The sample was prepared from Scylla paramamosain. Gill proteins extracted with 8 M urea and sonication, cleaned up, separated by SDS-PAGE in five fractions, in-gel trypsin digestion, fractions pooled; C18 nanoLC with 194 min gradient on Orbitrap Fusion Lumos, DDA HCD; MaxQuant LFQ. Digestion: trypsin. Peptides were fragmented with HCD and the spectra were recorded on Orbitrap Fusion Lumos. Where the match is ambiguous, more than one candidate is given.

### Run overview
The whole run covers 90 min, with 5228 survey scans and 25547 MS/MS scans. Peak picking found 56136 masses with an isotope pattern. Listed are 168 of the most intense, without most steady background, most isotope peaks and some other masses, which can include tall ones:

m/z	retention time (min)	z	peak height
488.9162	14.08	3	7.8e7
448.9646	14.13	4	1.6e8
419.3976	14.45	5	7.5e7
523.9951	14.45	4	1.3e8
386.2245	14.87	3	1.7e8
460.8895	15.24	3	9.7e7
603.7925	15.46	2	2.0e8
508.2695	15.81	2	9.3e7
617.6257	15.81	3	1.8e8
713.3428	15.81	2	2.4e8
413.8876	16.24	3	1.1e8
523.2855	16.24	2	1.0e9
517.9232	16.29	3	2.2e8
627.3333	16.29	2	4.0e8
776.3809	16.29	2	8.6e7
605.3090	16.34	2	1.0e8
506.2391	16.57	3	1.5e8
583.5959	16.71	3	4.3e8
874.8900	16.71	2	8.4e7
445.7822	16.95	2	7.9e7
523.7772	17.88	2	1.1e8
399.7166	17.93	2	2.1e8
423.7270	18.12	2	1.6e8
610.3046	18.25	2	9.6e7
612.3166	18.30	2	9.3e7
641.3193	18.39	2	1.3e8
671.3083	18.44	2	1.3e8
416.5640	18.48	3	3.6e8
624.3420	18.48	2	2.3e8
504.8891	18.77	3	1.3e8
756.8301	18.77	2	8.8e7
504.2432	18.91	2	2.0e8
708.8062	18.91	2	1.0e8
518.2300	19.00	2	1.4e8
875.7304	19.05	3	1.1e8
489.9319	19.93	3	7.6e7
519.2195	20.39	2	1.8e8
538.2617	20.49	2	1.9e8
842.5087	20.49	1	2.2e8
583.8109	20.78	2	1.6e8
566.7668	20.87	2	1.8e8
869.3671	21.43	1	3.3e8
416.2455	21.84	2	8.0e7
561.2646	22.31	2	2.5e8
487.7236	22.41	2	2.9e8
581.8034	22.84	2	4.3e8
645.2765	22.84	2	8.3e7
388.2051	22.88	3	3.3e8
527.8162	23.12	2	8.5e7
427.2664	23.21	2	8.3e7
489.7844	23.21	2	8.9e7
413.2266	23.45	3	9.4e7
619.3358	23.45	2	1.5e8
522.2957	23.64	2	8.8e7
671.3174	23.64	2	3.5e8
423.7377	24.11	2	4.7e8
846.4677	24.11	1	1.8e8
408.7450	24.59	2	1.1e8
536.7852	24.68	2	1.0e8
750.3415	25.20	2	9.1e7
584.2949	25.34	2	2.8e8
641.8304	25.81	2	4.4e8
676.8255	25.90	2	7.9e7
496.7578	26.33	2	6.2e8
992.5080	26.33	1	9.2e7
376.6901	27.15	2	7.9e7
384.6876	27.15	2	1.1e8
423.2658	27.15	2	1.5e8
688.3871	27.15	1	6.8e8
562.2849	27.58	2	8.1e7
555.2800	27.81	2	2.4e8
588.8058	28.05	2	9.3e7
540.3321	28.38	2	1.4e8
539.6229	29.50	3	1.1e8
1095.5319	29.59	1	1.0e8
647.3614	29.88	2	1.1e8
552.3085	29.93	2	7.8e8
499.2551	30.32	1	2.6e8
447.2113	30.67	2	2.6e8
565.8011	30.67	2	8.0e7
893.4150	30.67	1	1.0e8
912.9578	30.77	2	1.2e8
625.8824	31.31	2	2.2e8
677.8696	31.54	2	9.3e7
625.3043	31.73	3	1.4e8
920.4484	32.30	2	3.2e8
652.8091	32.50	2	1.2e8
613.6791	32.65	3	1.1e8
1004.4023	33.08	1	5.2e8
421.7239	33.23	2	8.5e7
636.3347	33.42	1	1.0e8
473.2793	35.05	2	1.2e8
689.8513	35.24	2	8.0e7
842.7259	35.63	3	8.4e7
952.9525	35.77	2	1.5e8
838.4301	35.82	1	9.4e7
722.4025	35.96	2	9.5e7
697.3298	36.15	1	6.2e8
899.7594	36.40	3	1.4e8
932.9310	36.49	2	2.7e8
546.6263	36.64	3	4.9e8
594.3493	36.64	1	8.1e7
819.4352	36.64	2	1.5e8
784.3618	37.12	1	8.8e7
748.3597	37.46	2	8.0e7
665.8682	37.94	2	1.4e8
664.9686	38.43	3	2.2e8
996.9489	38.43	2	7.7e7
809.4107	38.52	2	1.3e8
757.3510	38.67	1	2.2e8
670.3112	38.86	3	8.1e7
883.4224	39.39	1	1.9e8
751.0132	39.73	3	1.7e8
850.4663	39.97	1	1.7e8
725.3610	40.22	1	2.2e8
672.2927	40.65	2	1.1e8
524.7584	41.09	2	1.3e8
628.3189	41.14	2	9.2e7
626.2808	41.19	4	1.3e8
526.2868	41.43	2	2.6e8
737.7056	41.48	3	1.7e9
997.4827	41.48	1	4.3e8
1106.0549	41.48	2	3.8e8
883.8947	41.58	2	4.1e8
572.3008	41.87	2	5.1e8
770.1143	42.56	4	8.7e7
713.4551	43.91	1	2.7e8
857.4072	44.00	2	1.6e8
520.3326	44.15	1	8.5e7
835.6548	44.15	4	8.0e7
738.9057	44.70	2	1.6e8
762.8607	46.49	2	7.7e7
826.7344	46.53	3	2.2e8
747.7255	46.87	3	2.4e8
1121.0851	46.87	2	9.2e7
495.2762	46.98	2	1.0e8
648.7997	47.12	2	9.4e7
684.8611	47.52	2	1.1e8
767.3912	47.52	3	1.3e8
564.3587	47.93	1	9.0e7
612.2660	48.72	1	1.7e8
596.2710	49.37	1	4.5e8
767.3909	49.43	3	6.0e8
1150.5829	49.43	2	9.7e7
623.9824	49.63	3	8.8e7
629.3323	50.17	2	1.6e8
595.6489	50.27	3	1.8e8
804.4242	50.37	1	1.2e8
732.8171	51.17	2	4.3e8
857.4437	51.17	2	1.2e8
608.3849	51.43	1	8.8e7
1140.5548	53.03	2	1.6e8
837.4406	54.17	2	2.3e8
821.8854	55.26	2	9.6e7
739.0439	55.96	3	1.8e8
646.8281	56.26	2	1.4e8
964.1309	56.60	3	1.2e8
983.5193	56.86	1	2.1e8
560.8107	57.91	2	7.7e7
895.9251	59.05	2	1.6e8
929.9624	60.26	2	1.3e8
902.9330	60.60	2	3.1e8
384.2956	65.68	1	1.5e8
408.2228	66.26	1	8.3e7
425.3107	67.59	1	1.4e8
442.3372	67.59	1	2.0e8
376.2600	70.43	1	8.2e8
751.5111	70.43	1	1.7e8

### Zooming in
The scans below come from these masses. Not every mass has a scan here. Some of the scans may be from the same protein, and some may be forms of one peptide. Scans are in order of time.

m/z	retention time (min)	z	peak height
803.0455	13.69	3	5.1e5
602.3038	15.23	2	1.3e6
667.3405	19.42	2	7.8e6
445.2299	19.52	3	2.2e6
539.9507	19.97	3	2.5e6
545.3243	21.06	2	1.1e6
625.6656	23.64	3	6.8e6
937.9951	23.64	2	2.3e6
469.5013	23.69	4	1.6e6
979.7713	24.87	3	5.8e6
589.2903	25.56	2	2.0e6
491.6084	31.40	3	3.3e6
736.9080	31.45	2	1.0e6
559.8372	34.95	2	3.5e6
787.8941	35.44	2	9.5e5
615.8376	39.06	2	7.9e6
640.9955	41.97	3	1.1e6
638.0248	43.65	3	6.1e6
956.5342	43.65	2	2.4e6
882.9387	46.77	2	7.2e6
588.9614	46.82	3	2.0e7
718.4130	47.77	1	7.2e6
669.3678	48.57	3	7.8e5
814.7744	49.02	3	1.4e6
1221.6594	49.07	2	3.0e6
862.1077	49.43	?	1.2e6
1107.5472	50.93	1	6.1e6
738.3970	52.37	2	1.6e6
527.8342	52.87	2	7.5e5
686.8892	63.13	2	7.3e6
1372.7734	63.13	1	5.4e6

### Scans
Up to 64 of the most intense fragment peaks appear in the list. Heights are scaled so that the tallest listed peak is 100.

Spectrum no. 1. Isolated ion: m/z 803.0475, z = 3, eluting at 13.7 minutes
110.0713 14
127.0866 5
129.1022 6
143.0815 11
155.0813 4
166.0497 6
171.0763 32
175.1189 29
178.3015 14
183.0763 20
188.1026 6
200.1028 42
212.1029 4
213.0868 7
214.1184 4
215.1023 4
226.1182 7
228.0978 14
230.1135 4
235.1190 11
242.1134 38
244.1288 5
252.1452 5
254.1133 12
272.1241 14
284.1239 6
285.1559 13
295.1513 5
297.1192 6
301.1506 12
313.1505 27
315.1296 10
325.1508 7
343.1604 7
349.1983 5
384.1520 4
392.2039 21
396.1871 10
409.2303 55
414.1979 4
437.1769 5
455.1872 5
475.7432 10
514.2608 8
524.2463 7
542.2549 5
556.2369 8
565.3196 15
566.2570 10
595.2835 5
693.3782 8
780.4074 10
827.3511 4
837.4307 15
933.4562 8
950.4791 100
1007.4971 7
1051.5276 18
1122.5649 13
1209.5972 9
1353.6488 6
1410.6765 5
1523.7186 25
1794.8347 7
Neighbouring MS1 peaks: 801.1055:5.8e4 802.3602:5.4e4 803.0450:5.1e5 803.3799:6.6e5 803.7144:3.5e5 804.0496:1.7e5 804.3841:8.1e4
Matched peaks: 175.1189 [y1 +R] | 409.2303 [y3 +PH] | 565.3196 [y5 +GV] | 693.3782 [y6 +Q] | 780.4074 [y7 +S] | 837.4307 [y8 +G] | 950.4791 [y9 +P[Oxidation]] | 475.7432 [y9^2] | 1051.5276 [y10 +T] | 1122.5649 [y11 +A] | 1209.5972 [y12 +S] | 1353.6488 [y14 +GS] | 1410.6765 [y15 +G] | 1523.7186 [y16 +P[Oxidation]] | 1794.8347 [y19 +P[Oxidation]GT] | 200.1028 [b2 +AQ] | 301.1506 [b3 +T] | 414.1979 [b4 +P[Oxidation]] | 542.2549 [b6 +GA] | 295.1513 [y2-17] | 392.2039 [y3-17] | 183.0763 [b2-17] | 284.1239 [b3-17] | 396.1871 [b4-18] | 524.2463 [b6-18] | 595.2835 [b7-18] | 514.2608 [a6] | 143.0815 [internal AA] | 171.0763 [internal P[Oxidation]G] | 212.1029 [internal QT-18] | 215.1023 [internal TP[Oxidation]] | 228.0978 [internal P[Oxidation]GG] | 230.1135 [internal QT] | 235.1190 [internal PH] | 242.1134 [internal P[Oxidation]GA] | 254.1133 [internal TP[Oxidation]G-18] | 272.1241 [internal TP[Oxidation]G] | 285.1559 [internal QGV] | 313.1505 [internal P[Oxidation]GAA] | 315.1296 [internal P[Oxidation]GGS] | 325.1508 [internal QTP[Oxidation]-18] | 343.1604 [internal QTP[Oxidation]] | 110.0713 [imm. H]
Top candidate: AQTP[Oxidation]GAAP[Oxidation]GTP[Oxidation]GGSSATP[Oxidation]GSQGVPHR (75%); alternatively something unlisted (25%)
Source protein: Uncharacterized protein (O3P69_011184, A0AAW0STQ6), if the peptide is right

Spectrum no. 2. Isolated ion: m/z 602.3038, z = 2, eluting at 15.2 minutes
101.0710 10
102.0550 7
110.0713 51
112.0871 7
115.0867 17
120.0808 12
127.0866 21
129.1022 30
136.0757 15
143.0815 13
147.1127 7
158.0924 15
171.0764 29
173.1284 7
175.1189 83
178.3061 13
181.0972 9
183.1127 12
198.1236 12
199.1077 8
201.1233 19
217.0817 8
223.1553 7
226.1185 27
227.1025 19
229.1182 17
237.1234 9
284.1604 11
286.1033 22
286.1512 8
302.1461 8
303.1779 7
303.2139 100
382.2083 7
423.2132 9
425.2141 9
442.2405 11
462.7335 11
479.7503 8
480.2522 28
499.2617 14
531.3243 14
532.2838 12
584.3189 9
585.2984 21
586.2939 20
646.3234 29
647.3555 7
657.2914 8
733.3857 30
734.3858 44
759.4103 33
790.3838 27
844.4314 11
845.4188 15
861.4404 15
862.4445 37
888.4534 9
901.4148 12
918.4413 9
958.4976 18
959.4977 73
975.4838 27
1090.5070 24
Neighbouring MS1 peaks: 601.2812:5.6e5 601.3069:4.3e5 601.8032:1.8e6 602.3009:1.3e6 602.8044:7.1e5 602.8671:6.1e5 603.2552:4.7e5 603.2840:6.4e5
Matched peaks: 175.1189 [y1 +R] | 303.1779 [y2 +Q] | 532.2838 [y4 +TQ] | 646.3234 [y5 +N] | 759.4103 [y6 +L] | 888.4534 [y7 +E] | 975.4838 [y8 +S] | 1090.5070 [y9 +D] | 229.1182 [b2 +LD] | 158.0924 [y1-17] | 286.1512 [y2-17] | 201.1233 [a2] | 101.0710 [imm. Q] | 102.0550 [imm. E] | 112.0871 [imm. R-17]
Top candidate: LDSELNTQQR (99%)
Source protein: Discoidal lipoprotein and beta-glucan binding protein (A0A7T1ND56)

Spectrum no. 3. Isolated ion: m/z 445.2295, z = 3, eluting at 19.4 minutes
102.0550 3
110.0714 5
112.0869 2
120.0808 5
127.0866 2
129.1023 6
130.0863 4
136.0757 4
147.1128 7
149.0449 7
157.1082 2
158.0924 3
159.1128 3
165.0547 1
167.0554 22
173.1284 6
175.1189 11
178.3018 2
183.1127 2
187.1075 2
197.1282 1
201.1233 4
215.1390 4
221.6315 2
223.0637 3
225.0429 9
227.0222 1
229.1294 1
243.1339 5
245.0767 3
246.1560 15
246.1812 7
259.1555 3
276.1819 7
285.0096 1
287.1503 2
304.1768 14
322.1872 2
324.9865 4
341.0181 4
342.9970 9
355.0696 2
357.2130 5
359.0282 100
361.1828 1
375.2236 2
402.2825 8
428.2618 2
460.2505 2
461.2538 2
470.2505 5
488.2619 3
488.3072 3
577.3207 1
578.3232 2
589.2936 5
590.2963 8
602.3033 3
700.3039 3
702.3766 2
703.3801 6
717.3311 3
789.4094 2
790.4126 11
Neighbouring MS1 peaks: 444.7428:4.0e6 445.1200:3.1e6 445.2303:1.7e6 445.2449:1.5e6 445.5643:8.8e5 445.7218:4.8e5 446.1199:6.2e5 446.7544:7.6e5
Matched peaks: 147.1128 [y1 +K] | 246.1812 [y2 +V] | 375.2236 [y3 +E] | 488.3072 [y4 +L] | 589.2936 [y10^2] | 304.1768 [b2 +RF] | 488.2619 [b4 +PS] | 602.3033 [b5 +N] | 717.3311 [b6 +D] | 129.1023 [y1-18] | 130.0863 [y1-17] | 357.2130 [y3-18] | 287.1503 [b2-17] | 470.2505 [b4-18] | 700.3039 [b6-17] | 276.1819 [a2] | 102.0550 [imm. E] | 112.0869 [imm. R-17] | 120.0808 [imm. F]
Top candidate: RFPSNDELEVK (99%)
Source protein: Discoidal lipoprotein and beta-glucan binding protein (A0A7T1ND56)

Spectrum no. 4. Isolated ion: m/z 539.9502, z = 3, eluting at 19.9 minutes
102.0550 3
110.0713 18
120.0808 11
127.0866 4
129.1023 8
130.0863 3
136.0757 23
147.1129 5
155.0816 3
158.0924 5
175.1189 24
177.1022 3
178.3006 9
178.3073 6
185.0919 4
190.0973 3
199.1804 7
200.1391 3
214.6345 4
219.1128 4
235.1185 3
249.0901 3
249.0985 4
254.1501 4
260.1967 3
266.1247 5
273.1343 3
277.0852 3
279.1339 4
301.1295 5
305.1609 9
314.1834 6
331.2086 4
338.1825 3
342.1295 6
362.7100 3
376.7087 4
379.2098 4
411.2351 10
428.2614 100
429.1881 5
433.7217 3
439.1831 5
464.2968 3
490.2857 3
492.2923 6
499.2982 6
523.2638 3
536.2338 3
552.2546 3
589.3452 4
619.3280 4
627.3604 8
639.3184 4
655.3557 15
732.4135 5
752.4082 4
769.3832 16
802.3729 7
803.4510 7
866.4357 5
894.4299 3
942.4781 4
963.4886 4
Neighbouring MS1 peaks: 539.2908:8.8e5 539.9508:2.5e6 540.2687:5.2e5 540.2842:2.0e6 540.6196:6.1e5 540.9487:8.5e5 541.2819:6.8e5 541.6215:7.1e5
Matched peaks: 175.1189 [y1 +R] | 331.2086 [y3 +GV] | 428.2614 [y4 +P] | 214.6345 [y4^2] | 769.3832 [y7 +PED] | 866.4357 [y8 +P] | 433.7217 [y8^2] | 963.4886 [y9 +P] | 492.2923 [b4] | 655.3557 [b5 +Y] | 752.4082 [b6 +P] | 376.7087 [b6^2] | 158.0924 [y1-17] | 314.1834 [y3-17] | 411.2351 [y4-17] | 199.1804 [a2] | 464.2968 [a4] | 627.3604 [a5] | 127.0866 [internal PG-28] | 155.0816 [internal PG] | 254.1501 [internal PGV] | 266.1247 [internal QH] | 273.1343 [internal HY-28] | 301.1295 [internal HY] | 342.1295 [internal PED] | 379.2098 [internal LQH] | 429.1881 [internal QHY] | 439.1831 [internal PPED] | 536.2338 [internal PPPED] | 102.0550 [imm. E] | 110.0713 [imm. H] | 136.0757 [imm. Y]
Top candidate: LLQHYPPPEDPGVR (99%)
Source protein: AP-2 complex subunit alpha (O3P69_008412, A0AAW0SLF2)

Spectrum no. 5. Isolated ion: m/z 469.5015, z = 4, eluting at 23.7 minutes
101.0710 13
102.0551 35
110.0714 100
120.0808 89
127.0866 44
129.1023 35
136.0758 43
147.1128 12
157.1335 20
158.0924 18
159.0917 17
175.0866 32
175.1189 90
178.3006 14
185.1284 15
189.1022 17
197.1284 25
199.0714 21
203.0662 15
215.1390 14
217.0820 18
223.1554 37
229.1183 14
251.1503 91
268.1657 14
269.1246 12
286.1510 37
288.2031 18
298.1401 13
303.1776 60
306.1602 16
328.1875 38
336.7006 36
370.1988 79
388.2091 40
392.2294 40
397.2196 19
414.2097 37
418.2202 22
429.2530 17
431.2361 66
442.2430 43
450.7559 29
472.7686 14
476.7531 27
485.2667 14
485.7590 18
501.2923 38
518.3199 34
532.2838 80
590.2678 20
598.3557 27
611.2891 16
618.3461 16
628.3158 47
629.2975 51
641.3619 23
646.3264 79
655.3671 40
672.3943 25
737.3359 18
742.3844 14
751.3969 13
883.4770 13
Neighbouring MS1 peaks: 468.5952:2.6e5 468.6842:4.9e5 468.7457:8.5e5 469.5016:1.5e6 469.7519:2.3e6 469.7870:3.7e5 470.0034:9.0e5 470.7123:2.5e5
Compared with scan 2, this peptide measures about 671.38 Da heavier. Recurring here: that scan's y1, y2, y4 and y5.
Matched peaks: 175.1189 [y1 +R] | 303.1776 [y2 +Q] | 431.2361 [y3 +Q] | 532.2838 [y4 +T] | 646.3264 [y5 +N] | 251.1503 [b2 +HL] | 388.2091 [b3 +H] | 501.2923 [b4 +L] | 672.3943 [b5 +K[Carbamyl]] | 336.7006 [b5^2] | 450.7559 [b7^2 +LD] | 158.0924 [y1-17] | 286.1510 [y2-17] | 414.2097 [y3-17] | 628.3158 [y5-18] | 629.2975 [y5-17] | 742.3844 [y6-17] | 370.1988 [b3-18] | 655.3671 [b5-17] | 328.1875 [b5-17^2] | 883.4770 [b7-17] | 442.2430 [b7-17^2] | 485.2667 [b8-18^2] | 485.7590 [b8-17^2] | 223.1554 [a2] | 199.0714 [internal SE-18] | 203.0662 [internal DS] | 217.0820 [internal SE] | 229.1183 [internal LD] | 101.0710 [imm. Q] | 102.0551 [imm. E] | 110.0714 [imm. H]
Top candidate: HLHLK[Carbamyl]LDSELNTQQR (90%)
Source protein: Discoidal lipoprotein and beta-glucan binding protein (A0A7T1ND56)

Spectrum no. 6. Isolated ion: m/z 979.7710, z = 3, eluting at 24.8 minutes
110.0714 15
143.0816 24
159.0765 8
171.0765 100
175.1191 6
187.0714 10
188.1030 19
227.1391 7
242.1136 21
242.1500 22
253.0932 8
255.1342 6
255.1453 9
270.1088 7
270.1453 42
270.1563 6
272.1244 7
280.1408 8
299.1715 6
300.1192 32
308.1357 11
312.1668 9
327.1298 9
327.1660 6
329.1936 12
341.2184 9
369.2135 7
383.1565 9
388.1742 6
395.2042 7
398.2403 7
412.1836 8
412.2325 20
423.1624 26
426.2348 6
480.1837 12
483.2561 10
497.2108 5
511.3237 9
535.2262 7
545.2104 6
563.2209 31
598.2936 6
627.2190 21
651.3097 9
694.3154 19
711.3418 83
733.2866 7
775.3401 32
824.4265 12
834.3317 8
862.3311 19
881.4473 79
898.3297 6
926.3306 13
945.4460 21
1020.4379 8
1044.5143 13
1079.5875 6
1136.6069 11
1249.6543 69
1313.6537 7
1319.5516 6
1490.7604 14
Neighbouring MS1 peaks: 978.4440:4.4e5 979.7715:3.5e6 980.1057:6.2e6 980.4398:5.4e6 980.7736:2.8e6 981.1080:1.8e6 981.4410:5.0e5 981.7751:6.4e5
Matched peaks: 175.1191 [y1 +R] | 329.1936 [y3 +GP] | 775.3401 [y7] | 388.1742 [y7^2] | 945.4460 [y9 +GL] | 1044.5143 [y10 +V] | 1313.6537 [y13 +P[Oxidation]GV] | 187.0714 [b2 +GE] | 255.1453 [y2-17] | 312.1668 [y3-17] | 412.2325 [y4-64] | 598.2936 [y6-64] | 711.3418 [y7-64] | 824.4265 [y8-64] | 881.4473 [y9-64] | 1079.5875 [y11-64] | 1136.6069 [y12-64] | 1249.6543 [y13-64] | 1490.7604 [y16-64] | 270.1088 [b3-18] | 327.1298 [b4-18] | 1020.4379 [b11-64] | 1319.5516 [b14-64] | 159.0765 [a2] | 110.0714 [imm. H]
Top candidate: GETGLP[Oxidation]GHDGM[Oxidation]P[Oxidation]GEP[Oxidation]GAP[Oxidation]GVVGLP[Oxidation]GEM[Oxidation]GPR (40%); alternatively something unlisted (60%)
Source protein: Fibrillar collagen NC1 domain-containing protein (O3P69_004442, A0AAW0UDI9), if the peptide is right

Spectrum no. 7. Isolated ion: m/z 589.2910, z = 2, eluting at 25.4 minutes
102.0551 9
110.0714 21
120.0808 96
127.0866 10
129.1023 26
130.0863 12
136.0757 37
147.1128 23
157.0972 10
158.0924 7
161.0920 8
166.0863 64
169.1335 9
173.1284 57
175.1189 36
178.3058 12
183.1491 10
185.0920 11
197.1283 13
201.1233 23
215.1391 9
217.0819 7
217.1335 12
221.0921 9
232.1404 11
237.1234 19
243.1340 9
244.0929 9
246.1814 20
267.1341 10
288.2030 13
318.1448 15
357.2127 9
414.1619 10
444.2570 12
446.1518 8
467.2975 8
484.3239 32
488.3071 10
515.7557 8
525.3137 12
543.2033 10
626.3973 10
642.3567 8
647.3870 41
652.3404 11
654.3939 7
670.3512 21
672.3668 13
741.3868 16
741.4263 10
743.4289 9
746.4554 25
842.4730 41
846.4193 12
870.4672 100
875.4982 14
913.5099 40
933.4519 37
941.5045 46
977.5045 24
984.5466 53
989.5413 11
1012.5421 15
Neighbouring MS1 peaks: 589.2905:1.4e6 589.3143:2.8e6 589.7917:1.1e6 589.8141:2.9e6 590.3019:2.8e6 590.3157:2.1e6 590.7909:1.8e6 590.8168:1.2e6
Relative to scan 3, the neutral mass is about 156.10 Da lighter. Recurring here: that scan's y1, y2 and y4.
Matched peaks: 147.1128 [y1 +K] | 246.1814 [y2 +V] | 488.3071 [y4 +LE] | 846.4193 [y7 +NDE] | 933.4519 [y8 +S] | 515.7557 [y9^2 +P] | 129.1023 [y1-18] | 130.0863 [y1-17] | 357.2127 [y3-18] | 217.1335 [a2] | 102.0551 [imm. E] | 120.0808 [imm. F]
Top candidate: FPSNDELEVK (99%)
Source protein: Discoidal lipoprotein and beta-glucan binding protein (A0A7T1ND56)

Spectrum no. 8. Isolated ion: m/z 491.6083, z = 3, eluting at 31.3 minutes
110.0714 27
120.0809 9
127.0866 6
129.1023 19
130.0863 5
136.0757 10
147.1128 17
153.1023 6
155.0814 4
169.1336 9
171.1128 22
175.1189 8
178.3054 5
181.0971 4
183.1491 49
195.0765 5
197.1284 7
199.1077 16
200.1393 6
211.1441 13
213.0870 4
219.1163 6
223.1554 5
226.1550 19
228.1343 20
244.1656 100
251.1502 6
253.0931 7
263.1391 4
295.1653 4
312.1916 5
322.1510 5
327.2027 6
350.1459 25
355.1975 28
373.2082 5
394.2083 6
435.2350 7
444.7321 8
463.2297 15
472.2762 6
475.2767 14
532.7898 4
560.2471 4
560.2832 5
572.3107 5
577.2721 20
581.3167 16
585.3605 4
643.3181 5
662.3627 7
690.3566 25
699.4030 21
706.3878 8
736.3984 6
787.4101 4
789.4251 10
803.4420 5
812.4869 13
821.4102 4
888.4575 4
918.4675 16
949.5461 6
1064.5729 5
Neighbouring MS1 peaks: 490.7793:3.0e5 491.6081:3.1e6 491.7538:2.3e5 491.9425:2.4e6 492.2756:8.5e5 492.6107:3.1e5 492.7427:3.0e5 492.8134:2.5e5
Matched peaks: 147.1128 [y1 +K] | 244.1656 [y2 +P] | 373.2082 [y3 +E] | 472.2762 [y4 +V] | 585.3605 [y5 +I] | 699.4030 [y6 +N] | 812.4869 [y7 +I] | 949.5461 [y8 +H] | 475.2767 [y8^2] | 1064.5729 [y9 +D] | 532.7898 [y9^2] | 581.3167 [y10^2 +P] | 199.1077 [b2 +TP] | 312.1916 [b3 +L] | 888.4575 [b8] | 444.7321 [b8^2] | 129.1023 [y1-18] | 130.0863 [y1-17] | 226.1550 [y2-18] | 355.1975 [y3-18] | 572.3107 [y10-18^2] | 181.0971 [b2-18] | 643.3181 [b6-18] | 171.1128 [a2] | 183.1491 [internal PL-28] | 200.1393 [internal IN-28] | 211.1441 [internal PL] | 213.0870 [internal PD] | 223.1554 [internal HI-28] | 228.1343 [internal IN] | 251.1502 [internal HI] | 253.0931 [internal DH] | 327.2027 [internal NIV] | 350.1459 [internal PDH] | 463.2297 [internal LPDH] | 560.2832 [internal PLPDH] | 577.2721 [internal PDHIN] | 690.3566 [internal PDHINI] | 110.0714 [imm. H]
Top candidate: TPLPDHINIVEPK (99%)
Source protein: 40S ribosomal protein S3 (O3P69_017014, A0AAW0TU93)

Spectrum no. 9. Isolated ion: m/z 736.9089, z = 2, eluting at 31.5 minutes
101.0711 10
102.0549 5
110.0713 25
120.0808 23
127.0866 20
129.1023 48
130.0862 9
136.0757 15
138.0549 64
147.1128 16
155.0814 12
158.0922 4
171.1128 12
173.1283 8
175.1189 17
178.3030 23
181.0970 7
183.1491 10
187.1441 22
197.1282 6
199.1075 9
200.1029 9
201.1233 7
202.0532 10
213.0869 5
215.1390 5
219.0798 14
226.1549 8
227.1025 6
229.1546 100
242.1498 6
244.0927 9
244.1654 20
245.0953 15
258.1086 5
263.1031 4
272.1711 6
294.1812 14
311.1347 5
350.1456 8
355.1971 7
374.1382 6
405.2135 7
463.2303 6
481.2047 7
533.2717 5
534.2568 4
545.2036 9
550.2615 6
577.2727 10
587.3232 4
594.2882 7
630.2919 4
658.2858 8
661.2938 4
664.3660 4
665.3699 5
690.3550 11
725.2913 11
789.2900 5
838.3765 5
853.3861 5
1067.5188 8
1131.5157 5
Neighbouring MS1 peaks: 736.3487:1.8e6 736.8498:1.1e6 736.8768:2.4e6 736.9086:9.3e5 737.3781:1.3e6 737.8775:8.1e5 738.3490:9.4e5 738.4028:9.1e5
Same neutral mass as scan 8, in a different charge state and at about the same time. Recurring here: that scan's b2, y1 and y2.
Matched peaks: 147.1128 [y1 +K] | 244.1654 [y2 +P] | 199.1075 [b2 +TP] | 129.1023 [y1-18] | 130.0862 [y1-17] | 226.1549 [y2-18] | 355.1971 [y3-18] | 181.0970 [b2-18] | 294.1812 [b3-18] | 171.1128 [a2] | 102.0549 [imm. E] | 110.0713 [imm. H]
Top candidate: TPLPDHINIVEPK (90%)
Source protein: 40S ribosomal protein S3 (O3P69_017014, A0AAW0TU93)

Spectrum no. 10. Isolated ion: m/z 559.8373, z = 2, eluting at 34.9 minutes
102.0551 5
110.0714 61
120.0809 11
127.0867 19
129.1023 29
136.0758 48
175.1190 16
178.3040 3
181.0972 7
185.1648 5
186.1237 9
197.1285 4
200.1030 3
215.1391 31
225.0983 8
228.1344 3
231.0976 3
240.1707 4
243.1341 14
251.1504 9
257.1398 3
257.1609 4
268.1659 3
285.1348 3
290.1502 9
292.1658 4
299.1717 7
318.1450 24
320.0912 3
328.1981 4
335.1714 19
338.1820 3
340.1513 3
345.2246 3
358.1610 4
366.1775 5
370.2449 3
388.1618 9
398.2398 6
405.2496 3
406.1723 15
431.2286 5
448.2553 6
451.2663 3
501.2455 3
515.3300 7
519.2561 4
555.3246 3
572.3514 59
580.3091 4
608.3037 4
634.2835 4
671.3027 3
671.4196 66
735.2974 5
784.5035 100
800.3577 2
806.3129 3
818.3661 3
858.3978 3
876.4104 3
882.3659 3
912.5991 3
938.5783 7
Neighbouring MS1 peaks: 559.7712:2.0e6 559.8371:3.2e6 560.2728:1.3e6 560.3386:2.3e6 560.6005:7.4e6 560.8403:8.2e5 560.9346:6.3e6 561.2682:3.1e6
Matched peaks: 175.1190 [y1 +R] | 345.2246 [y3 +AV] | 515.3300 [y5 +GL] | 572.3514 [y6 +G] | 671.4196 [y7 +V] | 784.5035 [y8 +L] | 335.1714 [b2 +YK[Carbamyl]] | 448.2553 [b3 +L] | 257.1609 [y2-17] | 328.1981 [y3-17] | 555.3246 [y6-17] | 938.5783 [y9-17] | 318.1450 [b2-17] | 431.2286 [b3-17] | 228.1344 [internal GGL] | 299.1717 [internal GGLA] | 136.0758 [imm. Y]
Top candidate: YK[Carbamyl]LVGGLAVR (75%); alternatively [Carbamyl]-YKLVGGLAVR (10%)
Source protein: 40S ribosomal protein S3 (O3P69_017014, A0AAW0TU93)

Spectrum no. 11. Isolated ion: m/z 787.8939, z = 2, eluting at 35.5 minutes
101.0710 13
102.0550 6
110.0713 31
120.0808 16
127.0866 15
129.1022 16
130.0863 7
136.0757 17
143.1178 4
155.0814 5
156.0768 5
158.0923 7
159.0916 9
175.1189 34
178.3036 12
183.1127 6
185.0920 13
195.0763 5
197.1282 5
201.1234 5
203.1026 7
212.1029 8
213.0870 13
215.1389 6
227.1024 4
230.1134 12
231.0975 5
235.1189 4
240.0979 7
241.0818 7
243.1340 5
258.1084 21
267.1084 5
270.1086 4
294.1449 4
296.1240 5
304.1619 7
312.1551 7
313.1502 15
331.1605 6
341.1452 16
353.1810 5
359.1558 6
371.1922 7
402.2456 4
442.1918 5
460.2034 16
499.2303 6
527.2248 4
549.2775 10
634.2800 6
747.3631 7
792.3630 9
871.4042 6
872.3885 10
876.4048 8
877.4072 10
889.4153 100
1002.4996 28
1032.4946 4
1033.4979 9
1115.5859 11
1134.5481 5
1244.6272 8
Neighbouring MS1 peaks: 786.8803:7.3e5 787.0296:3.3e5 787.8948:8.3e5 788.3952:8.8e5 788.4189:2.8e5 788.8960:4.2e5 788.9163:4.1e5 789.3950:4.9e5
Matched peaks: 175.1189 [y1 +R] | 549.2775 [y4 +WTS] | 792.3630 [y7 +GGE] | 889.4153 [y8 +P] | 1002.4996 [y9 +I] | 1115.5859 [y10 +I] | 1244.6272 [y11 +E] | 203.1026 [b2 +TT] | 331.1605 [b3 +Q] | 460.2034 [b4 +E] | 158.0923 [y1-17] | 871.4042 [y8-18] | 872.3885 [y8-17] | 185.0920 [b2-18] | 313.1502 [b3-18] | 442.1918 [b4-18] | 127.0866 [internal PG-28] | 155.0814 [internal PG] | 212.1029 [internal PGG] | 215.1389 [internal EI-28] | 230.1134 [internal TQ] | 240.0979 [internal QE-18] | 243.1340 [internal EI] | 258.1084 [internal QE] | 341.1452 [internal PGGE] | 353.1810 [internal QEI-18] | 359.1558 [internal TQE] | 371.1922 [internal QEI] | 527.2248 [internal PGGEW] | 101.0710 [imm. Q] | 102.0550 [imm. E] | 159.0916 [imm. W]
Top candidate: TTQEIIPGGEWTSR (99%)
Source protein: AP-2 complex subunit alpha (O3P69_008412, A0AAW0SLF2)

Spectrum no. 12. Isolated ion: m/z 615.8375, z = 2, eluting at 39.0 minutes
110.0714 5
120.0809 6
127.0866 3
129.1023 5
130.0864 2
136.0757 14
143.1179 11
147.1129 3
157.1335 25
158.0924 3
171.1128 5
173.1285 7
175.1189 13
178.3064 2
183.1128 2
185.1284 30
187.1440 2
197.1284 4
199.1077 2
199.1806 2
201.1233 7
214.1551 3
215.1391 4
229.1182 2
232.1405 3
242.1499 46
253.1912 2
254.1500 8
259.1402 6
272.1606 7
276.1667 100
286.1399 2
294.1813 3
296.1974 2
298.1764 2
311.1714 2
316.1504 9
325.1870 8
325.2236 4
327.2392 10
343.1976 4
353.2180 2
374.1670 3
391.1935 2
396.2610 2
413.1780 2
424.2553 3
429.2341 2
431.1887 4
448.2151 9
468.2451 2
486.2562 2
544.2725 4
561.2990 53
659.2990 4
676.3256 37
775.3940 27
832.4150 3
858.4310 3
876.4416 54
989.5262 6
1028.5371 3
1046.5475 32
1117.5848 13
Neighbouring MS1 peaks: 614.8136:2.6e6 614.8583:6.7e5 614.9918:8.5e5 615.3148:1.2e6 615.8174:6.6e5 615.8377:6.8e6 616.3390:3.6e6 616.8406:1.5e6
Matched peaks: 175.1189 [y1 +R] | 276.1667 [y2 +T] | 391.1935 [y3 +D] | 448.2151 [y4 +G] | 561.2990 [y5 +I] | 676.3256 [y6 +D] | 775.3940 [y7 +V] | 876.4416 [y8 +T] | 989.5262 [y9 +L] | 1046.5475 [y10 +G] | 1117.5848 [y11 +A] | 185.1284 [b2 +LA] | 242.1499 [b3 +G] | 158.0924 [y1-17] | 259.1402 [y2-17] | 374.1670 [y3-17] | 431.1887 [y4-17] | 544.2725 [y5-17] | 659.2990 [y6-17] | 858.4310 [y8-18] | 486.2562 [y9-18^2] | 1028.5371 [y10-18] | 157.1335 [a2] | 214.1551 [a3] | 143.1179 [internal GL-28] | 171.1128 [internal GL] | 173.1285 [internal TV-28] | 183.1128 [internal TV-18] | 187.1440 [internal LT-28] | 197.1284 [internal LT-18] | 201.1233 [internal TV] | 215.1391 [internal LT] | 229.1182 [internal DI] | 254.1500 [internal GLT-18] | 272.1606 [internal GLT] | 286.1399 [internal DIG] | 316.1504 [internal TVD] | 343.1976 [internal AGLT] | 429.2341 [internal LTVD]
Top candidate: LAGLTVDIGDTR (99%)
Source protein: Discoidal lipoprotein and beta-glucan binding protein (A0A7T1ND56)

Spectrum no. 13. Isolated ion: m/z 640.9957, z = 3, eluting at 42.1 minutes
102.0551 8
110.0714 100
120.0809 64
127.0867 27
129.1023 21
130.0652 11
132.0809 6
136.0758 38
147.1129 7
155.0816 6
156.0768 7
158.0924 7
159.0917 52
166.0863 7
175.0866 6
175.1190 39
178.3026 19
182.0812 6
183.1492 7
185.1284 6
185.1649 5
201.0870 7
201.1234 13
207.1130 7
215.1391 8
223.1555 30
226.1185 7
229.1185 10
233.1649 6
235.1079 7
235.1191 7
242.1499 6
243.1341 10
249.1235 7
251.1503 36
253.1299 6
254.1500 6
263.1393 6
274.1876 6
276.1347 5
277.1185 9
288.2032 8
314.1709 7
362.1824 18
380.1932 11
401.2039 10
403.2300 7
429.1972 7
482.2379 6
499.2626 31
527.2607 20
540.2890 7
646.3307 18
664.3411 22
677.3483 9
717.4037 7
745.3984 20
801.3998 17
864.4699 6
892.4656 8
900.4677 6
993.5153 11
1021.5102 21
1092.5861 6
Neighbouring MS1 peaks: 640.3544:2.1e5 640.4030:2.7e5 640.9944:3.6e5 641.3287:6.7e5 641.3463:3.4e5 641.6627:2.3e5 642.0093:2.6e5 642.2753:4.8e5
Matched peaks: 175.1190 [y1 +R] | 274.1876 [y2 +V] | 664.3411 [y5 +NEF] | 801.3998 [y6 +H] | 401.2039 [y6^2] | 900.4677 [y7 +V] | 499.2626 [b4] | 646.3307 [b5 +F] | 745.3984 [b6 +V] | 892.4656 [b7 +F] | 1021.5102 [b8 +E] | 158.0924 [y1-17] | 127.0867 [b2-17^2] | 482.2379 [b4-17] | 717.4037 [a6] | 864.4699 [a7] | 993.5153 [a8] | 201.1234 [internal EV-28] | 229.1185 [internal EV] | 249.1235 [internal FE-28] | 277.1185 [internal FE] | 102.0551 [imm. E] | 110.0714 [imm. H] | 120.0809 [imm. F]
Top candidate: RLNDFVFEVHNEFVR (99%)
Source protein: Discoidal lipoprotein and beta-glucan binding protein (A0A7T1ND56)

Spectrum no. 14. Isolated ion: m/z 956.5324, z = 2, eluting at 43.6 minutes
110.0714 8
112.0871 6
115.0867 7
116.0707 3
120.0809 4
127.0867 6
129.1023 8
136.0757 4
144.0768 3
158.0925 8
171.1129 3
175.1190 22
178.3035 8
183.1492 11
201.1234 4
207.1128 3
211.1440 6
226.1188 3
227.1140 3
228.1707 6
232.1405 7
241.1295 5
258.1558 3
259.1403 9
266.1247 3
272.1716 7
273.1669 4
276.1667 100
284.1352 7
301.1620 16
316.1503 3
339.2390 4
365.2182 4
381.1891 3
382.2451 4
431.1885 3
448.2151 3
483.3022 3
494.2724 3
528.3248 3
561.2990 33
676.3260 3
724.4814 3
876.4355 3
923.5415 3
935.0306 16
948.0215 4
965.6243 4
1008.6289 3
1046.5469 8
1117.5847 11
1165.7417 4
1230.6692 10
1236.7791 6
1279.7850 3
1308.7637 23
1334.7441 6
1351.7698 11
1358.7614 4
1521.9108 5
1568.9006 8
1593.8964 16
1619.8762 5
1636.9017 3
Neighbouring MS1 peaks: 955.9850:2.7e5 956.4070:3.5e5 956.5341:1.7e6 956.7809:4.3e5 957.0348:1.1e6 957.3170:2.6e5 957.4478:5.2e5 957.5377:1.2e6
Against scan 12, this peptide measures about 681.39 Da heavier. Recurring here: scan 12's y1, y2, y4, y5, y6, y8, y10 and y11. Moved by the same mass: scan 12's b3 to 923.5415 (b9 here).
Matched peaks: 175.1190 [y1 +R] | 276.1667 [y2 +T] | 448.2151 [y4 +GD] | 561.2990 [y5 +I] | 676.3260 [y6 +D] | 876.4355 [y8 +TV] | 1046.5469 [y10 +GL] | 1117.5847 [y11 +A] | 1230.6692 [y12 +L] | 301.1620 [b3 +GSR] | 923.5415 [b9] | 1351.7698 [b13] | 1636.9017 [b16 +IGD] | 158.0925 [y1-17] | 258.1558 [y2-18] | 259.1403 [y2-17] | 431.1885 [y4-17] | 1593.8964 [y15-18] | 284.1352 [b3-17] | 381.1891 [b4-17] | 494.2724 [b5-17] | 1334.7441 [b13-17] | 1619.8762 [b16-17] | 273.1669 [a3] | 948.0215 [precursor-17^2] | 171.1129 [internal GL] | 183.1492 [internal PI-28] | 201.1234 [internal TV] | 211.1440 [internal PI] | 316.1503 [internal TVD] | 382.2451 [internal PIK[Carbamyl]] | 112.0871 [imm. R-17]
Top candidate: GSRPIK[Carbamyl]LAGLTVDIGDTR (85%); alternatively something unlisted (15%)
Source protein: Discoidal lipoprotein and beta-glucan binding protein (A0A7T1ND56)

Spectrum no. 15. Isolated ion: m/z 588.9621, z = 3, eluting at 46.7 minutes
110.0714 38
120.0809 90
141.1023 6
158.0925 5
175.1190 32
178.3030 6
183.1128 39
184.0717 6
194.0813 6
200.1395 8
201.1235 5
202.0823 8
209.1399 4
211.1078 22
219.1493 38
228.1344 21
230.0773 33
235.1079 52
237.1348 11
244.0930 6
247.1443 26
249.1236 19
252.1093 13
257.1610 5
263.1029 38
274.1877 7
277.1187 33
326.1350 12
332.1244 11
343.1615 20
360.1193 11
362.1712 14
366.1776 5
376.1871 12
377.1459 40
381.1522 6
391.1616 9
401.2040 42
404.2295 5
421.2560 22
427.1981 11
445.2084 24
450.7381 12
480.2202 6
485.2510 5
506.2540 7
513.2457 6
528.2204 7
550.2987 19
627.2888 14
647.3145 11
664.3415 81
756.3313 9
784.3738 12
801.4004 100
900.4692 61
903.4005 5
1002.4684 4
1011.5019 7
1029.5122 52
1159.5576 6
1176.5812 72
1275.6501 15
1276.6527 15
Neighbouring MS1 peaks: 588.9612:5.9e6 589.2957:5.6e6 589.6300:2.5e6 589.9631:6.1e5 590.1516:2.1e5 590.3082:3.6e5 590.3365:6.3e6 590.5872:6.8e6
Against scan 13, the neutral mass is about 156.10 Da lighter. The peaks in common include scan 13's y1, y2, y5, y6, y6^2 and y7. Shifted by that mass: that scan's b4 to 343.1615 (b3 here).
Matched peaks: 175.1190 [y1 +R] | 274.1877 [y2 +V] | 421.2560 [y3 +F] | 550.2987 [y4 +E] | 664.3415 [y5 +N] | 801.4004 [y6 +H] | 401.2040 [y6^2] | 900.4692 [y7 +V] | 450.7381 [y7^2] | 1029.5122 [y8 +E] | 1176.5812 [y9 +F] | 1275.6501 [y10 +V] | 228.1344 [b2 +LN] | 343.1615 [b3 +D] | 158.0925 [y1-17] | 257.1610 [y2-17] | 404.2295 [y3-17] | 647.3145 [y5-17] | 784.3738 [y6-17] | 1011.5019 [y8-18] | 506.2540 [y8-18^2] | 1159.5576 [y9-17] | 211.1078 [b2-17] | 326.1350 [b3-17] | 200.1395 [a2] | 202.0823 [internal ND-28] | 209.1399 [internal VH-28] | 219.1493 [internal FV-28] | 230.0773 [internal ND] | 235.1079 [internal DF-28] | 237.1348 [internal VH] | 244.0930 [internal NE] | 247.1443 [internal FV] | 249.1236 [internal FE-28] | 252.1093 [internal HN] | 263.1029 [internal DF] | 277.1187 [internal FE] | 362.1712 [internal DFV] | 366.1776 [internal EVH] | 376.1871 [internal VFE] | 377.1459 [internal NDF] | 381.1522 [internal HNE] | 391.1616 [internal NEF] | 480.2202 [internal EVHN] | 513.2457 [internal FEVH] | 528.2204 [internal HNEF] | 110.0714 [imm. H] | 120.0809 [imm. F] | 1276.6527 [y10 M+1]
Top candidate: LNDFVFEVHNEFVR (99%)
Source protein: Discoidal lipoprotein and beta-glucan binding protein (A0A7T1ND56)

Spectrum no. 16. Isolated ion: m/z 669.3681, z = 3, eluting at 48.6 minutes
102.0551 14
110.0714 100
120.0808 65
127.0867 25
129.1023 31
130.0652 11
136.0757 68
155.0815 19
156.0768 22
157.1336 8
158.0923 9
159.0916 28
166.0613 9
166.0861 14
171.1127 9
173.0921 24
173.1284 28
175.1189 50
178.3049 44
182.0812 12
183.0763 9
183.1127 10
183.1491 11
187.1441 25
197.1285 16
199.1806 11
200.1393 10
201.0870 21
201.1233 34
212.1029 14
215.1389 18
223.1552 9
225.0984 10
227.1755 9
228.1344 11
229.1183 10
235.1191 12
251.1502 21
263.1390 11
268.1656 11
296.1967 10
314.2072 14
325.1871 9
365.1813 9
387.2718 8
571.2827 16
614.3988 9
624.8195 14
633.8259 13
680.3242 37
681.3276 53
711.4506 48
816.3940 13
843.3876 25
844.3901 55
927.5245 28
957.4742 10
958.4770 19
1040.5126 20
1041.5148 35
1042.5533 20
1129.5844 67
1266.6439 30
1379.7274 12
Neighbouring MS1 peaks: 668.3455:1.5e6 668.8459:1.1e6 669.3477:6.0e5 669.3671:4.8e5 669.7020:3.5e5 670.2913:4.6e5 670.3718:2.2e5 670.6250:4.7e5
Matched peaks: 175.1189 [y1 +R] | 387.2718 [y3 +LV] | 614.3988 [y5 +NL] | 711.4506 [y6 +P] | 927.5245 [y8 +SE] | 1042.5533 [y9 +D] | 1129.5844 [y10 +S] | 1266.6439 [y11 +H] | 633.8259 [y11^2] | 1379.7274 [y12 +I] | 201.0870 [b2 +EA] | 158.0923 [y1-17] | 624.8195 [y11-18^2] | 183.0763 [b2-18] | 102.0551 [a1] | 173.0921 [a2] | 296.1967 [internal ISI-18] | 314.2072 [internal ISI] | 325.1871 [internal PNL] | 110.0714 [imm. H]
Top candidate: EAISIIIHSDSEPNLLVR (99%)
Source protein: AP-2 complex subunit alpha (O3P69_008412, A0AAW0SLF2)

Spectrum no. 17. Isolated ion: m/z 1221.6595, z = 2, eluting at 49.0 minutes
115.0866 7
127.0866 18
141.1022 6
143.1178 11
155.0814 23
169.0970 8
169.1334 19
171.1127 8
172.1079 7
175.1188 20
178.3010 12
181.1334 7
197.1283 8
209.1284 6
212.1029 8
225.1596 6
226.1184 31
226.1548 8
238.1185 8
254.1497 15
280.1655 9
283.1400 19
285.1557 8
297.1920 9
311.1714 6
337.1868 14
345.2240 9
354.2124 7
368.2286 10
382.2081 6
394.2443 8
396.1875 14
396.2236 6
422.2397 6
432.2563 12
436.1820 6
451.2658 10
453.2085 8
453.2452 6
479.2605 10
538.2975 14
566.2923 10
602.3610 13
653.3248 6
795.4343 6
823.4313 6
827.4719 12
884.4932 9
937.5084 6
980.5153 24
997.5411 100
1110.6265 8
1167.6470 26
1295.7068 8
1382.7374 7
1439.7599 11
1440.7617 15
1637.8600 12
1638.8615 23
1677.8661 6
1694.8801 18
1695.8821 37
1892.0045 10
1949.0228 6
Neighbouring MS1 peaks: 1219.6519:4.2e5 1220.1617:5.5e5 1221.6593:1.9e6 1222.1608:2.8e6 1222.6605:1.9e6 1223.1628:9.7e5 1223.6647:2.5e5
Matched peaks: 175.1188 [y1 +R] | 345.2240 [y3 +GL] | 432.2563 [y4 +S] | 602.3610 [y6 +GL] | 827.4719 [y8 +PQ] | 884.4932 [y9 +G] | 997.5411 [y10 +P[Oxidation]] | 1110.6265 [y11 +L] | 1167.6470 [y12 +G] | 1295.7068 [y13 +Q] | 1382.7374 [y14 +S] | 1439.7599 [y15 +G] | 1637.8600 [y17 +PT] | 1694.8801 [y18 +G] | 171.1127 [b2 +GL] | 980.5153 [y10-17] | 1677.8661 [y18-17] | 1695.8821 [b20-17] | 143.1178 [a2] | 127.0866 [internal GP-28] | 141.1022 [internal PA-28] | 155.0814 [internal GP] | 169.0970 [internal PA] | 169.1334 [internal PV-28] | 197.1283 [internal PV] | 226.1184 [internal PQ] | 254.1497 [internal VGP] | 283.1400 [internal GPQ] | 311.1714 [internal GPVG] | 396.1875 [internal P[Oxidation]GPQ] | 396.2236 [internal PQGL] | 422.2397 [internal PAGPV] | 453.2085 [internal P[Oxidation]GPQG] | 479.2605 [internal PAGPVG] | 566.2923 [internal P[Oxidation]GPQGL] | 1440.7617 [y15 M+1] | 1638.8615 [y17 M+1]
Top candidate: GLVGPAGPVGPTGSQGLP[Oxidation]GPQGLSGLR (75%); alternatively something unlisted (25%)
Source protein: Fibrillar collagen NC1 domain-containing protein (O3P69_004442, A0AAW0UDI9), if the peptide is right

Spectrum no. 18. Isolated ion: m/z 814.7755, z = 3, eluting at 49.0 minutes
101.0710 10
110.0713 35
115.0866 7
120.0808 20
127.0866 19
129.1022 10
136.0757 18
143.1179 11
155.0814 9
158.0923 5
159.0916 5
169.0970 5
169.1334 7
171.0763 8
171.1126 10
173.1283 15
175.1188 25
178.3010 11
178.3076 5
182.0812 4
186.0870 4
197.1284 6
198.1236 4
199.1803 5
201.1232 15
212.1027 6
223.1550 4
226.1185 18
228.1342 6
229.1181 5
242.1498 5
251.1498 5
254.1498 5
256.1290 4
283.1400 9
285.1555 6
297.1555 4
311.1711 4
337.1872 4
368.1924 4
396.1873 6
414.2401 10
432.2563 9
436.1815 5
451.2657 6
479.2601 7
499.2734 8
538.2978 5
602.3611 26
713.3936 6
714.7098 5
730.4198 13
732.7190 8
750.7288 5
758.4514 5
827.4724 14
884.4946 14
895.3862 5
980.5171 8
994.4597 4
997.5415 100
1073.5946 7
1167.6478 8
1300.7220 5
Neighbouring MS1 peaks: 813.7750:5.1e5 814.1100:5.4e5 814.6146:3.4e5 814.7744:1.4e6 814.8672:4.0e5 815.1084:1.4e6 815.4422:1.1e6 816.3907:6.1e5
Matched peaks: 175.1188 [y1 +R] | 432.2563 [y4 +SGL] | 602.3611 [y6 +GL] | 730.4198 [y7 +Q] | 827.4724 [y8 +P] | 414.2401 [y8^2] | 884.4946 [y9 +G] | 997.5415 [y10 +P[Oxidation]] | 499.2734 [y10^2] | 1167.6478 [y12 +GL] | 171.1126 [b2 +GL] | 158.0923 [y1-17] | 713.3936 [y7-17] | 980.5171 [y10-17] | 143.1179 [a2] | 127.0866 [internal GP-28] | 155.0814 [internal GP] | 169.0970 [internal PA] | 169.1334 [internal PV-28] | 171.0763 [internal P[Oxidation]G] | 173.1283 [internal LS-28] | 186.0870 [internal QG] | 197.1284 [internal PV] | 198.1236 [internal PQ-28] | 201.1232 [internal LS] | 226.1185 [internal PQ] | 254.1498 [internal VGP] | 256.1290 [internal GPT] | 283.1400 [internal GPQ] | 311.1711 [internal GPVG] | 396.1873 [internal P[Oxidation]GPQ] | 479.2601 [internal PAGPVG] | 101.0710 [imm. Q]
Top candidate: GLVGPAGPVGPTGSQGLP[Oxidation]GPQGLSGLR (40%); alternatively something unlisted (60%)
Source protein: Fibrillar collagen NC1 domain-containing protein (O3P69_004442, A0AAW0UDI9), if the peptide is right

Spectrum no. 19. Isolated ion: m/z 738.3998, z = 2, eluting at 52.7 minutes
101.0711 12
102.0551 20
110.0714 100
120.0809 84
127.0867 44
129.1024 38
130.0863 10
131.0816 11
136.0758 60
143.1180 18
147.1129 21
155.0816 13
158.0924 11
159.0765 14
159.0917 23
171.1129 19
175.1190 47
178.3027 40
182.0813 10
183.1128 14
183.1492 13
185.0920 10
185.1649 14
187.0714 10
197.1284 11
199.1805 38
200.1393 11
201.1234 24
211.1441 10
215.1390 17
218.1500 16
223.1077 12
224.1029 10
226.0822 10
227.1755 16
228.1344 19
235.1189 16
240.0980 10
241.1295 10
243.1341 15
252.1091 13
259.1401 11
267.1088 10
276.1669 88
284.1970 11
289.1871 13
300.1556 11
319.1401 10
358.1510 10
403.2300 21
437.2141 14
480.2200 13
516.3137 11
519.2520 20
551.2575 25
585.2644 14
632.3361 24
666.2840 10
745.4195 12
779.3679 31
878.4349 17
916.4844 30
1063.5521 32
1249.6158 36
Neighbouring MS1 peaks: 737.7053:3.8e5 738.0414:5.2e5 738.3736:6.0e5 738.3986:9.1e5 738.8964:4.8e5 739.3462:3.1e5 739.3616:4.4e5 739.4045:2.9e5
Matched peaks: 175.1190 [y1 +R] | 276.1669 [y2 +T] | 519.2520 [y5 +AGD] | 632.3361 [y6 +I] | 745.4195 [y7 +L] | 916.4844 [y9 +GN] | 1063.5521 [y10 +F] | 1249.6158 [y12 +GE] | 227.1755 [b2 +IL] | 284.1970 [b3 +G] | 158.0924 [y1-17] | 259.1401 [y2-17] | 199.1805 [a2] | 300.1556 [internal LGE] | 319.1401 [internal FGN] | 102.0551 [imm. E] | 120.0809 [imm. F]
Top candidate: ILGEFGNLIAGDTR (90%)
Source protein: AP-2 complex subunit alpha (O3P69_008412, A0AAW0SLF2)

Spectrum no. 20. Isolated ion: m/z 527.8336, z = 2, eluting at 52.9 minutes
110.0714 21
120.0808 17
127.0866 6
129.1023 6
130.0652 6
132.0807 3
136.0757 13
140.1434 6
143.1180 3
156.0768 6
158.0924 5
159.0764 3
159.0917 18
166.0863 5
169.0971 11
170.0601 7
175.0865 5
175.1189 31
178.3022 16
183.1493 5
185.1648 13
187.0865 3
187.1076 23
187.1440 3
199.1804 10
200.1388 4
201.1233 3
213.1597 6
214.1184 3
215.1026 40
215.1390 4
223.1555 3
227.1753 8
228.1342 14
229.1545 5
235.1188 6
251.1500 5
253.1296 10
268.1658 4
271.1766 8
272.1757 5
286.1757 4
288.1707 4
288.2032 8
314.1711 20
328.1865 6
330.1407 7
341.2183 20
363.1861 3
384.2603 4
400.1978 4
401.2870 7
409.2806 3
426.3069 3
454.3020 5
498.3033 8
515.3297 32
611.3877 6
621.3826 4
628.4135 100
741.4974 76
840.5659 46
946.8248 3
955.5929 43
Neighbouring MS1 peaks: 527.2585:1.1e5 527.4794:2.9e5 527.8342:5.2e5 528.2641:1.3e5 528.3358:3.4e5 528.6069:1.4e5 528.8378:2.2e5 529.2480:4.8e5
Matched peaks: 175.1189 [y1 +R] | 288.2032 [y2 +I] | 401.2870 [y3 +L] | 515.3297 [y4 +N] | 628.4135 [y5 +L] | 741.4974 [y6 +I] | 840.5659 [y7 +V] | 955.5929 [y8 +D] | 215.1026 [b2 +VD] | 314.1711 [b3 +V] | 158.0924 [y1-17] | 271.1766 [y2-17] | 384.2603 [y3-17] | 498.3033 [y4-17] | 611.3877 [y5-17] | 187.1076 [a2] | 286.1757 [a3] | 185.1648 [internal VI-28] | 199.1804 [internal IL-28] | 200.1388 [internal LN-28] | 213.1597 [internal VI] | 227.1753 [internal IL] | 228.1342 [internal LN] | 328.1865 [internal DVI] | 341.2183 [internal ILN] | 454.3020 [internal ILNL]
Top candidate: VDVILNLIR (99%)
Source protein: AP-2 complex subunit alpha (O3P69_008412, A0AAW0SLF2)

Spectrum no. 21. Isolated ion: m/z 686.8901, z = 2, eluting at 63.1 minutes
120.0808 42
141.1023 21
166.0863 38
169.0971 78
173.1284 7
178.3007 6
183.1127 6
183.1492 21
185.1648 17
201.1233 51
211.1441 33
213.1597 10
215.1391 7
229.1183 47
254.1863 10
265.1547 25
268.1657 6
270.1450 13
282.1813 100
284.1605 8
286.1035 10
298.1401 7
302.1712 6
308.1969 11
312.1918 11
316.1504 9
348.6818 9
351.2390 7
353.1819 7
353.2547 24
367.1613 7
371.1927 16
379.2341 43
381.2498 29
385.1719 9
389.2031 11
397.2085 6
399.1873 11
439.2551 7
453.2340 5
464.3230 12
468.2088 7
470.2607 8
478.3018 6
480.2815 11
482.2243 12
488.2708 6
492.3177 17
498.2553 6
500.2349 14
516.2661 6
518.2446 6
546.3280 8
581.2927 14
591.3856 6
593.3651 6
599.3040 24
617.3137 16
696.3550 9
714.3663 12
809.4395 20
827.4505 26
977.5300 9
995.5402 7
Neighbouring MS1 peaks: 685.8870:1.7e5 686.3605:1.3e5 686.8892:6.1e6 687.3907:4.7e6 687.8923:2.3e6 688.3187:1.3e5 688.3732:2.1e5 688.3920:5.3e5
Matched peaks: 166.0863 [y1 +F] | 265.1547 [y2 +V] | 546.3280 [y5 +PAL] | 229.1183 [b2 +VE] | 316.1504 [b3 +S] | 516.2661 [b5 +SL] | 617.3137 [b6 +T] | 714.3663 [b7 +P] | 827.4505 [b8 +L] | 995.5402 [b10 +PA] | 298.1401 [b3-18] | 385.1719 [b4-18] | 498.2553 [b5-18] | 599.3040 [b6-18] | 696.3550 [b7-18] | 809.4395 [b8-18] | 977.5300 [b10-18] | 201.1233 [a2] | 488.2708 [a5] | 282.1813 [internal LPA] | 284.1605 [internal SLT-18] | 302.1712 [internal SLT] | 308.1969 [internal PLP] | 312.1918 [internal LTP] | 379.2341 [internal PLPA] | 381.2498 [internal PALV] | 389.2031 [internal SSLT] | 492.3177 [internal PLPAL] | 591.3856 [internal PLPALV] | 120.0808 [imm. F]
Top candidate: VESSLTPLPALVF (99%)
Source protein: Discoidal lipoprotein and beta-glucan binding protein (A0A7T1ND56)

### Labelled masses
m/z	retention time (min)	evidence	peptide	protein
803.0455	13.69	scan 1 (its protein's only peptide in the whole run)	AQTP[Oxidation]GAAP[Oxidation]GTP[Oxidation]GGSSATP[Oxidation]GSQGVPHR (uncertain)	Uncharacterized protein (A0AAW0STQ6), if the peptide is right (rests on one peptide)
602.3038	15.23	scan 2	LDSELNTQQR	Discoidal lipoprotein and beta-glucan binding protein (A0A7T1ND56)
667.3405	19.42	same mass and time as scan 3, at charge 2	RFPSNDELEVK	Discoidal lipoprotein and beta-glucan binding protein (A0A7T1ND56)
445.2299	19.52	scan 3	RFPSNDELEVK	Discoidal lipoprotein and beta-glucan binding protein (A0A7T1ND56)
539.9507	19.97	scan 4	LLQHYPPPEDPGVR	AP-2 complex subunit alpha (A0AAW0SLF2)
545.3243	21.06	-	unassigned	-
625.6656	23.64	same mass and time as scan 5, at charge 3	HLHLK[Carbamyl]LDSELNTQQR	Discoidal lipoprotein and beta-glucan binding protein (A0A7T1ND56)
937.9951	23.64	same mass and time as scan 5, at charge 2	HLHLK[Carbamyl]LDSELNTQQR	Discoidal lipoprotein and beta-glucan binding protein (A0A7T1ND56)
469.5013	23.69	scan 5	HLHLK[Carbamyl]LDSELNTQQR	Discoidal lipoprotein and beta-glucan binding protein (A0A7T1ND56)
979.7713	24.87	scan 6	GETGLP[Oxidation]GHDGM[Oxidation]P[Oxidation]GEP[Oxidation]GAP[Oxidation]GVVGLP[Oxidation]GEM[Oxidation]GPR (only a guess)	Fibrillar collagen NC1 domain-containing protein (A0AAW0UDI9), if the peptide is right
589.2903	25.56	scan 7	FPSNDELEVK	Discoidal lipoprotein and beta-glucan binding protein (A0A7T1ND56)
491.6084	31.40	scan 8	TPLPDHINIVEPK	40S ribosomal protein S3 (A0AAW0TU93)
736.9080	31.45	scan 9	TPLPDHINIVEPK	40S ribosomal protein S3 (A0AAW0TU93)
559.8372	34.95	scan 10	YK[Carbamyl]LVGGLAVR (site uncertain)	40S ribosomal protein S3 (A0AAW0TU93)
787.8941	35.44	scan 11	TTQEIIPGGEWTSR	AP-2 complex subunit alpha (A0AAW0SLF2)
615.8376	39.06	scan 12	LAGLTVDIGDTR	Discoidal lipoprotein and beta-glucan binding protein (A0A7T1ND56)
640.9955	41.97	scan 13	RLNDFVFEVHNEFVR	Discoidal lipoprotein and beta-glucan binding protein (A0A7T1ND56)
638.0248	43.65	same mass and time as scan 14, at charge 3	GSRPIK[Carbamyl]LAGLTVDIGDTR	Discoidal lipoprotein and beta-glucan binding protein (A0A7T1ND56)
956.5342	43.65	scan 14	GSRPIK[Carbamyl]LAGLTVDIGDTR	Discoidal lipoprotein and beta-glucan binding protein (A0A7T1ND56)
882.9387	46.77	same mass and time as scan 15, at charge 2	LNDFVFEVHNEFVR	Discoidal lipoprotein and beta-glucan binding protein (A0A7T1ND56)
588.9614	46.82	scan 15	LNDFVFEVHNEFVR	Discoidal lipoprotein and beta-glucan binding protein (A0A7T1ND56)
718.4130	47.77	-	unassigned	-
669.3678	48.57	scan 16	EAISIIIHSDSEPNLLVR	AP-2 complex subunit alpha (A0AAW0SLF2)
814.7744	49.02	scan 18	GLVGPAGPVGPTGSQGLP[Oxidation]GPQGLSGLR (only a guess)	Fibrillar collagen NC1 domain-containing protein (A0AAW0UDI9), if the peptide is right
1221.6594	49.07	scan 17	GLVGPAGPVGPTGSQGLP[Oxidation]GPQGLSGLR (uncertain)	Fibrillar collagen NC1 domain-containing protein (A0AAW0UDI9), if the peptide is right
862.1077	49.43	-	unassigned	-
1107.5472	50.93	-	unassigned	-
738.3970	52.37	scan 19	ILGEFGNLIAGDTR	AP-2 complex subunit alpha (A0AAW0SLF2)
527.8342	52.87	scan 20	VDVILNLIR	AP-2 complex subunit alpha (A0AAW0SLF2)
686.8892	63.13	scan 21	VESSLTPLPALVF	Discoidal lipoprotein and beta-glucan binding protein (A0A7T1ND56)
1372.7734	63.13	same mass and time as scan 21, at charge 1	VESSLTPLPALVF	Discoidal lipoprotein and beta-glucan binding protein (A0A7T1ND56)

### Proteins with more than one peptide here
- Scans 2, 3, 5, 7, 12, 13, 14, 15 and 21: 9 peptides of Discoidal lipoprotein and beta-glucan binding protein (A0A7T1ND56). These scans cover residues 3889-3906, 3935-3949, 3956-3970, 3981-3993 and 4049-4059 of its 4831 residues.
- Scans 4, 11, 16, 19 and 20: 5 peptides of AP-2 complex subunit alpha (O3P69_008412, A0AAW0SLF2). These scans cover residues 177-190, 263-276, 311-328, 442-450 and 502-515 of its 947 residues.
- Scans 8, 9 and 10: 2 peptides of 40S ribosomal protein S3 (O3P69_017014, A0AAW0TU93). These scans cover residues 107-116 and 202-214 of its 247 residues.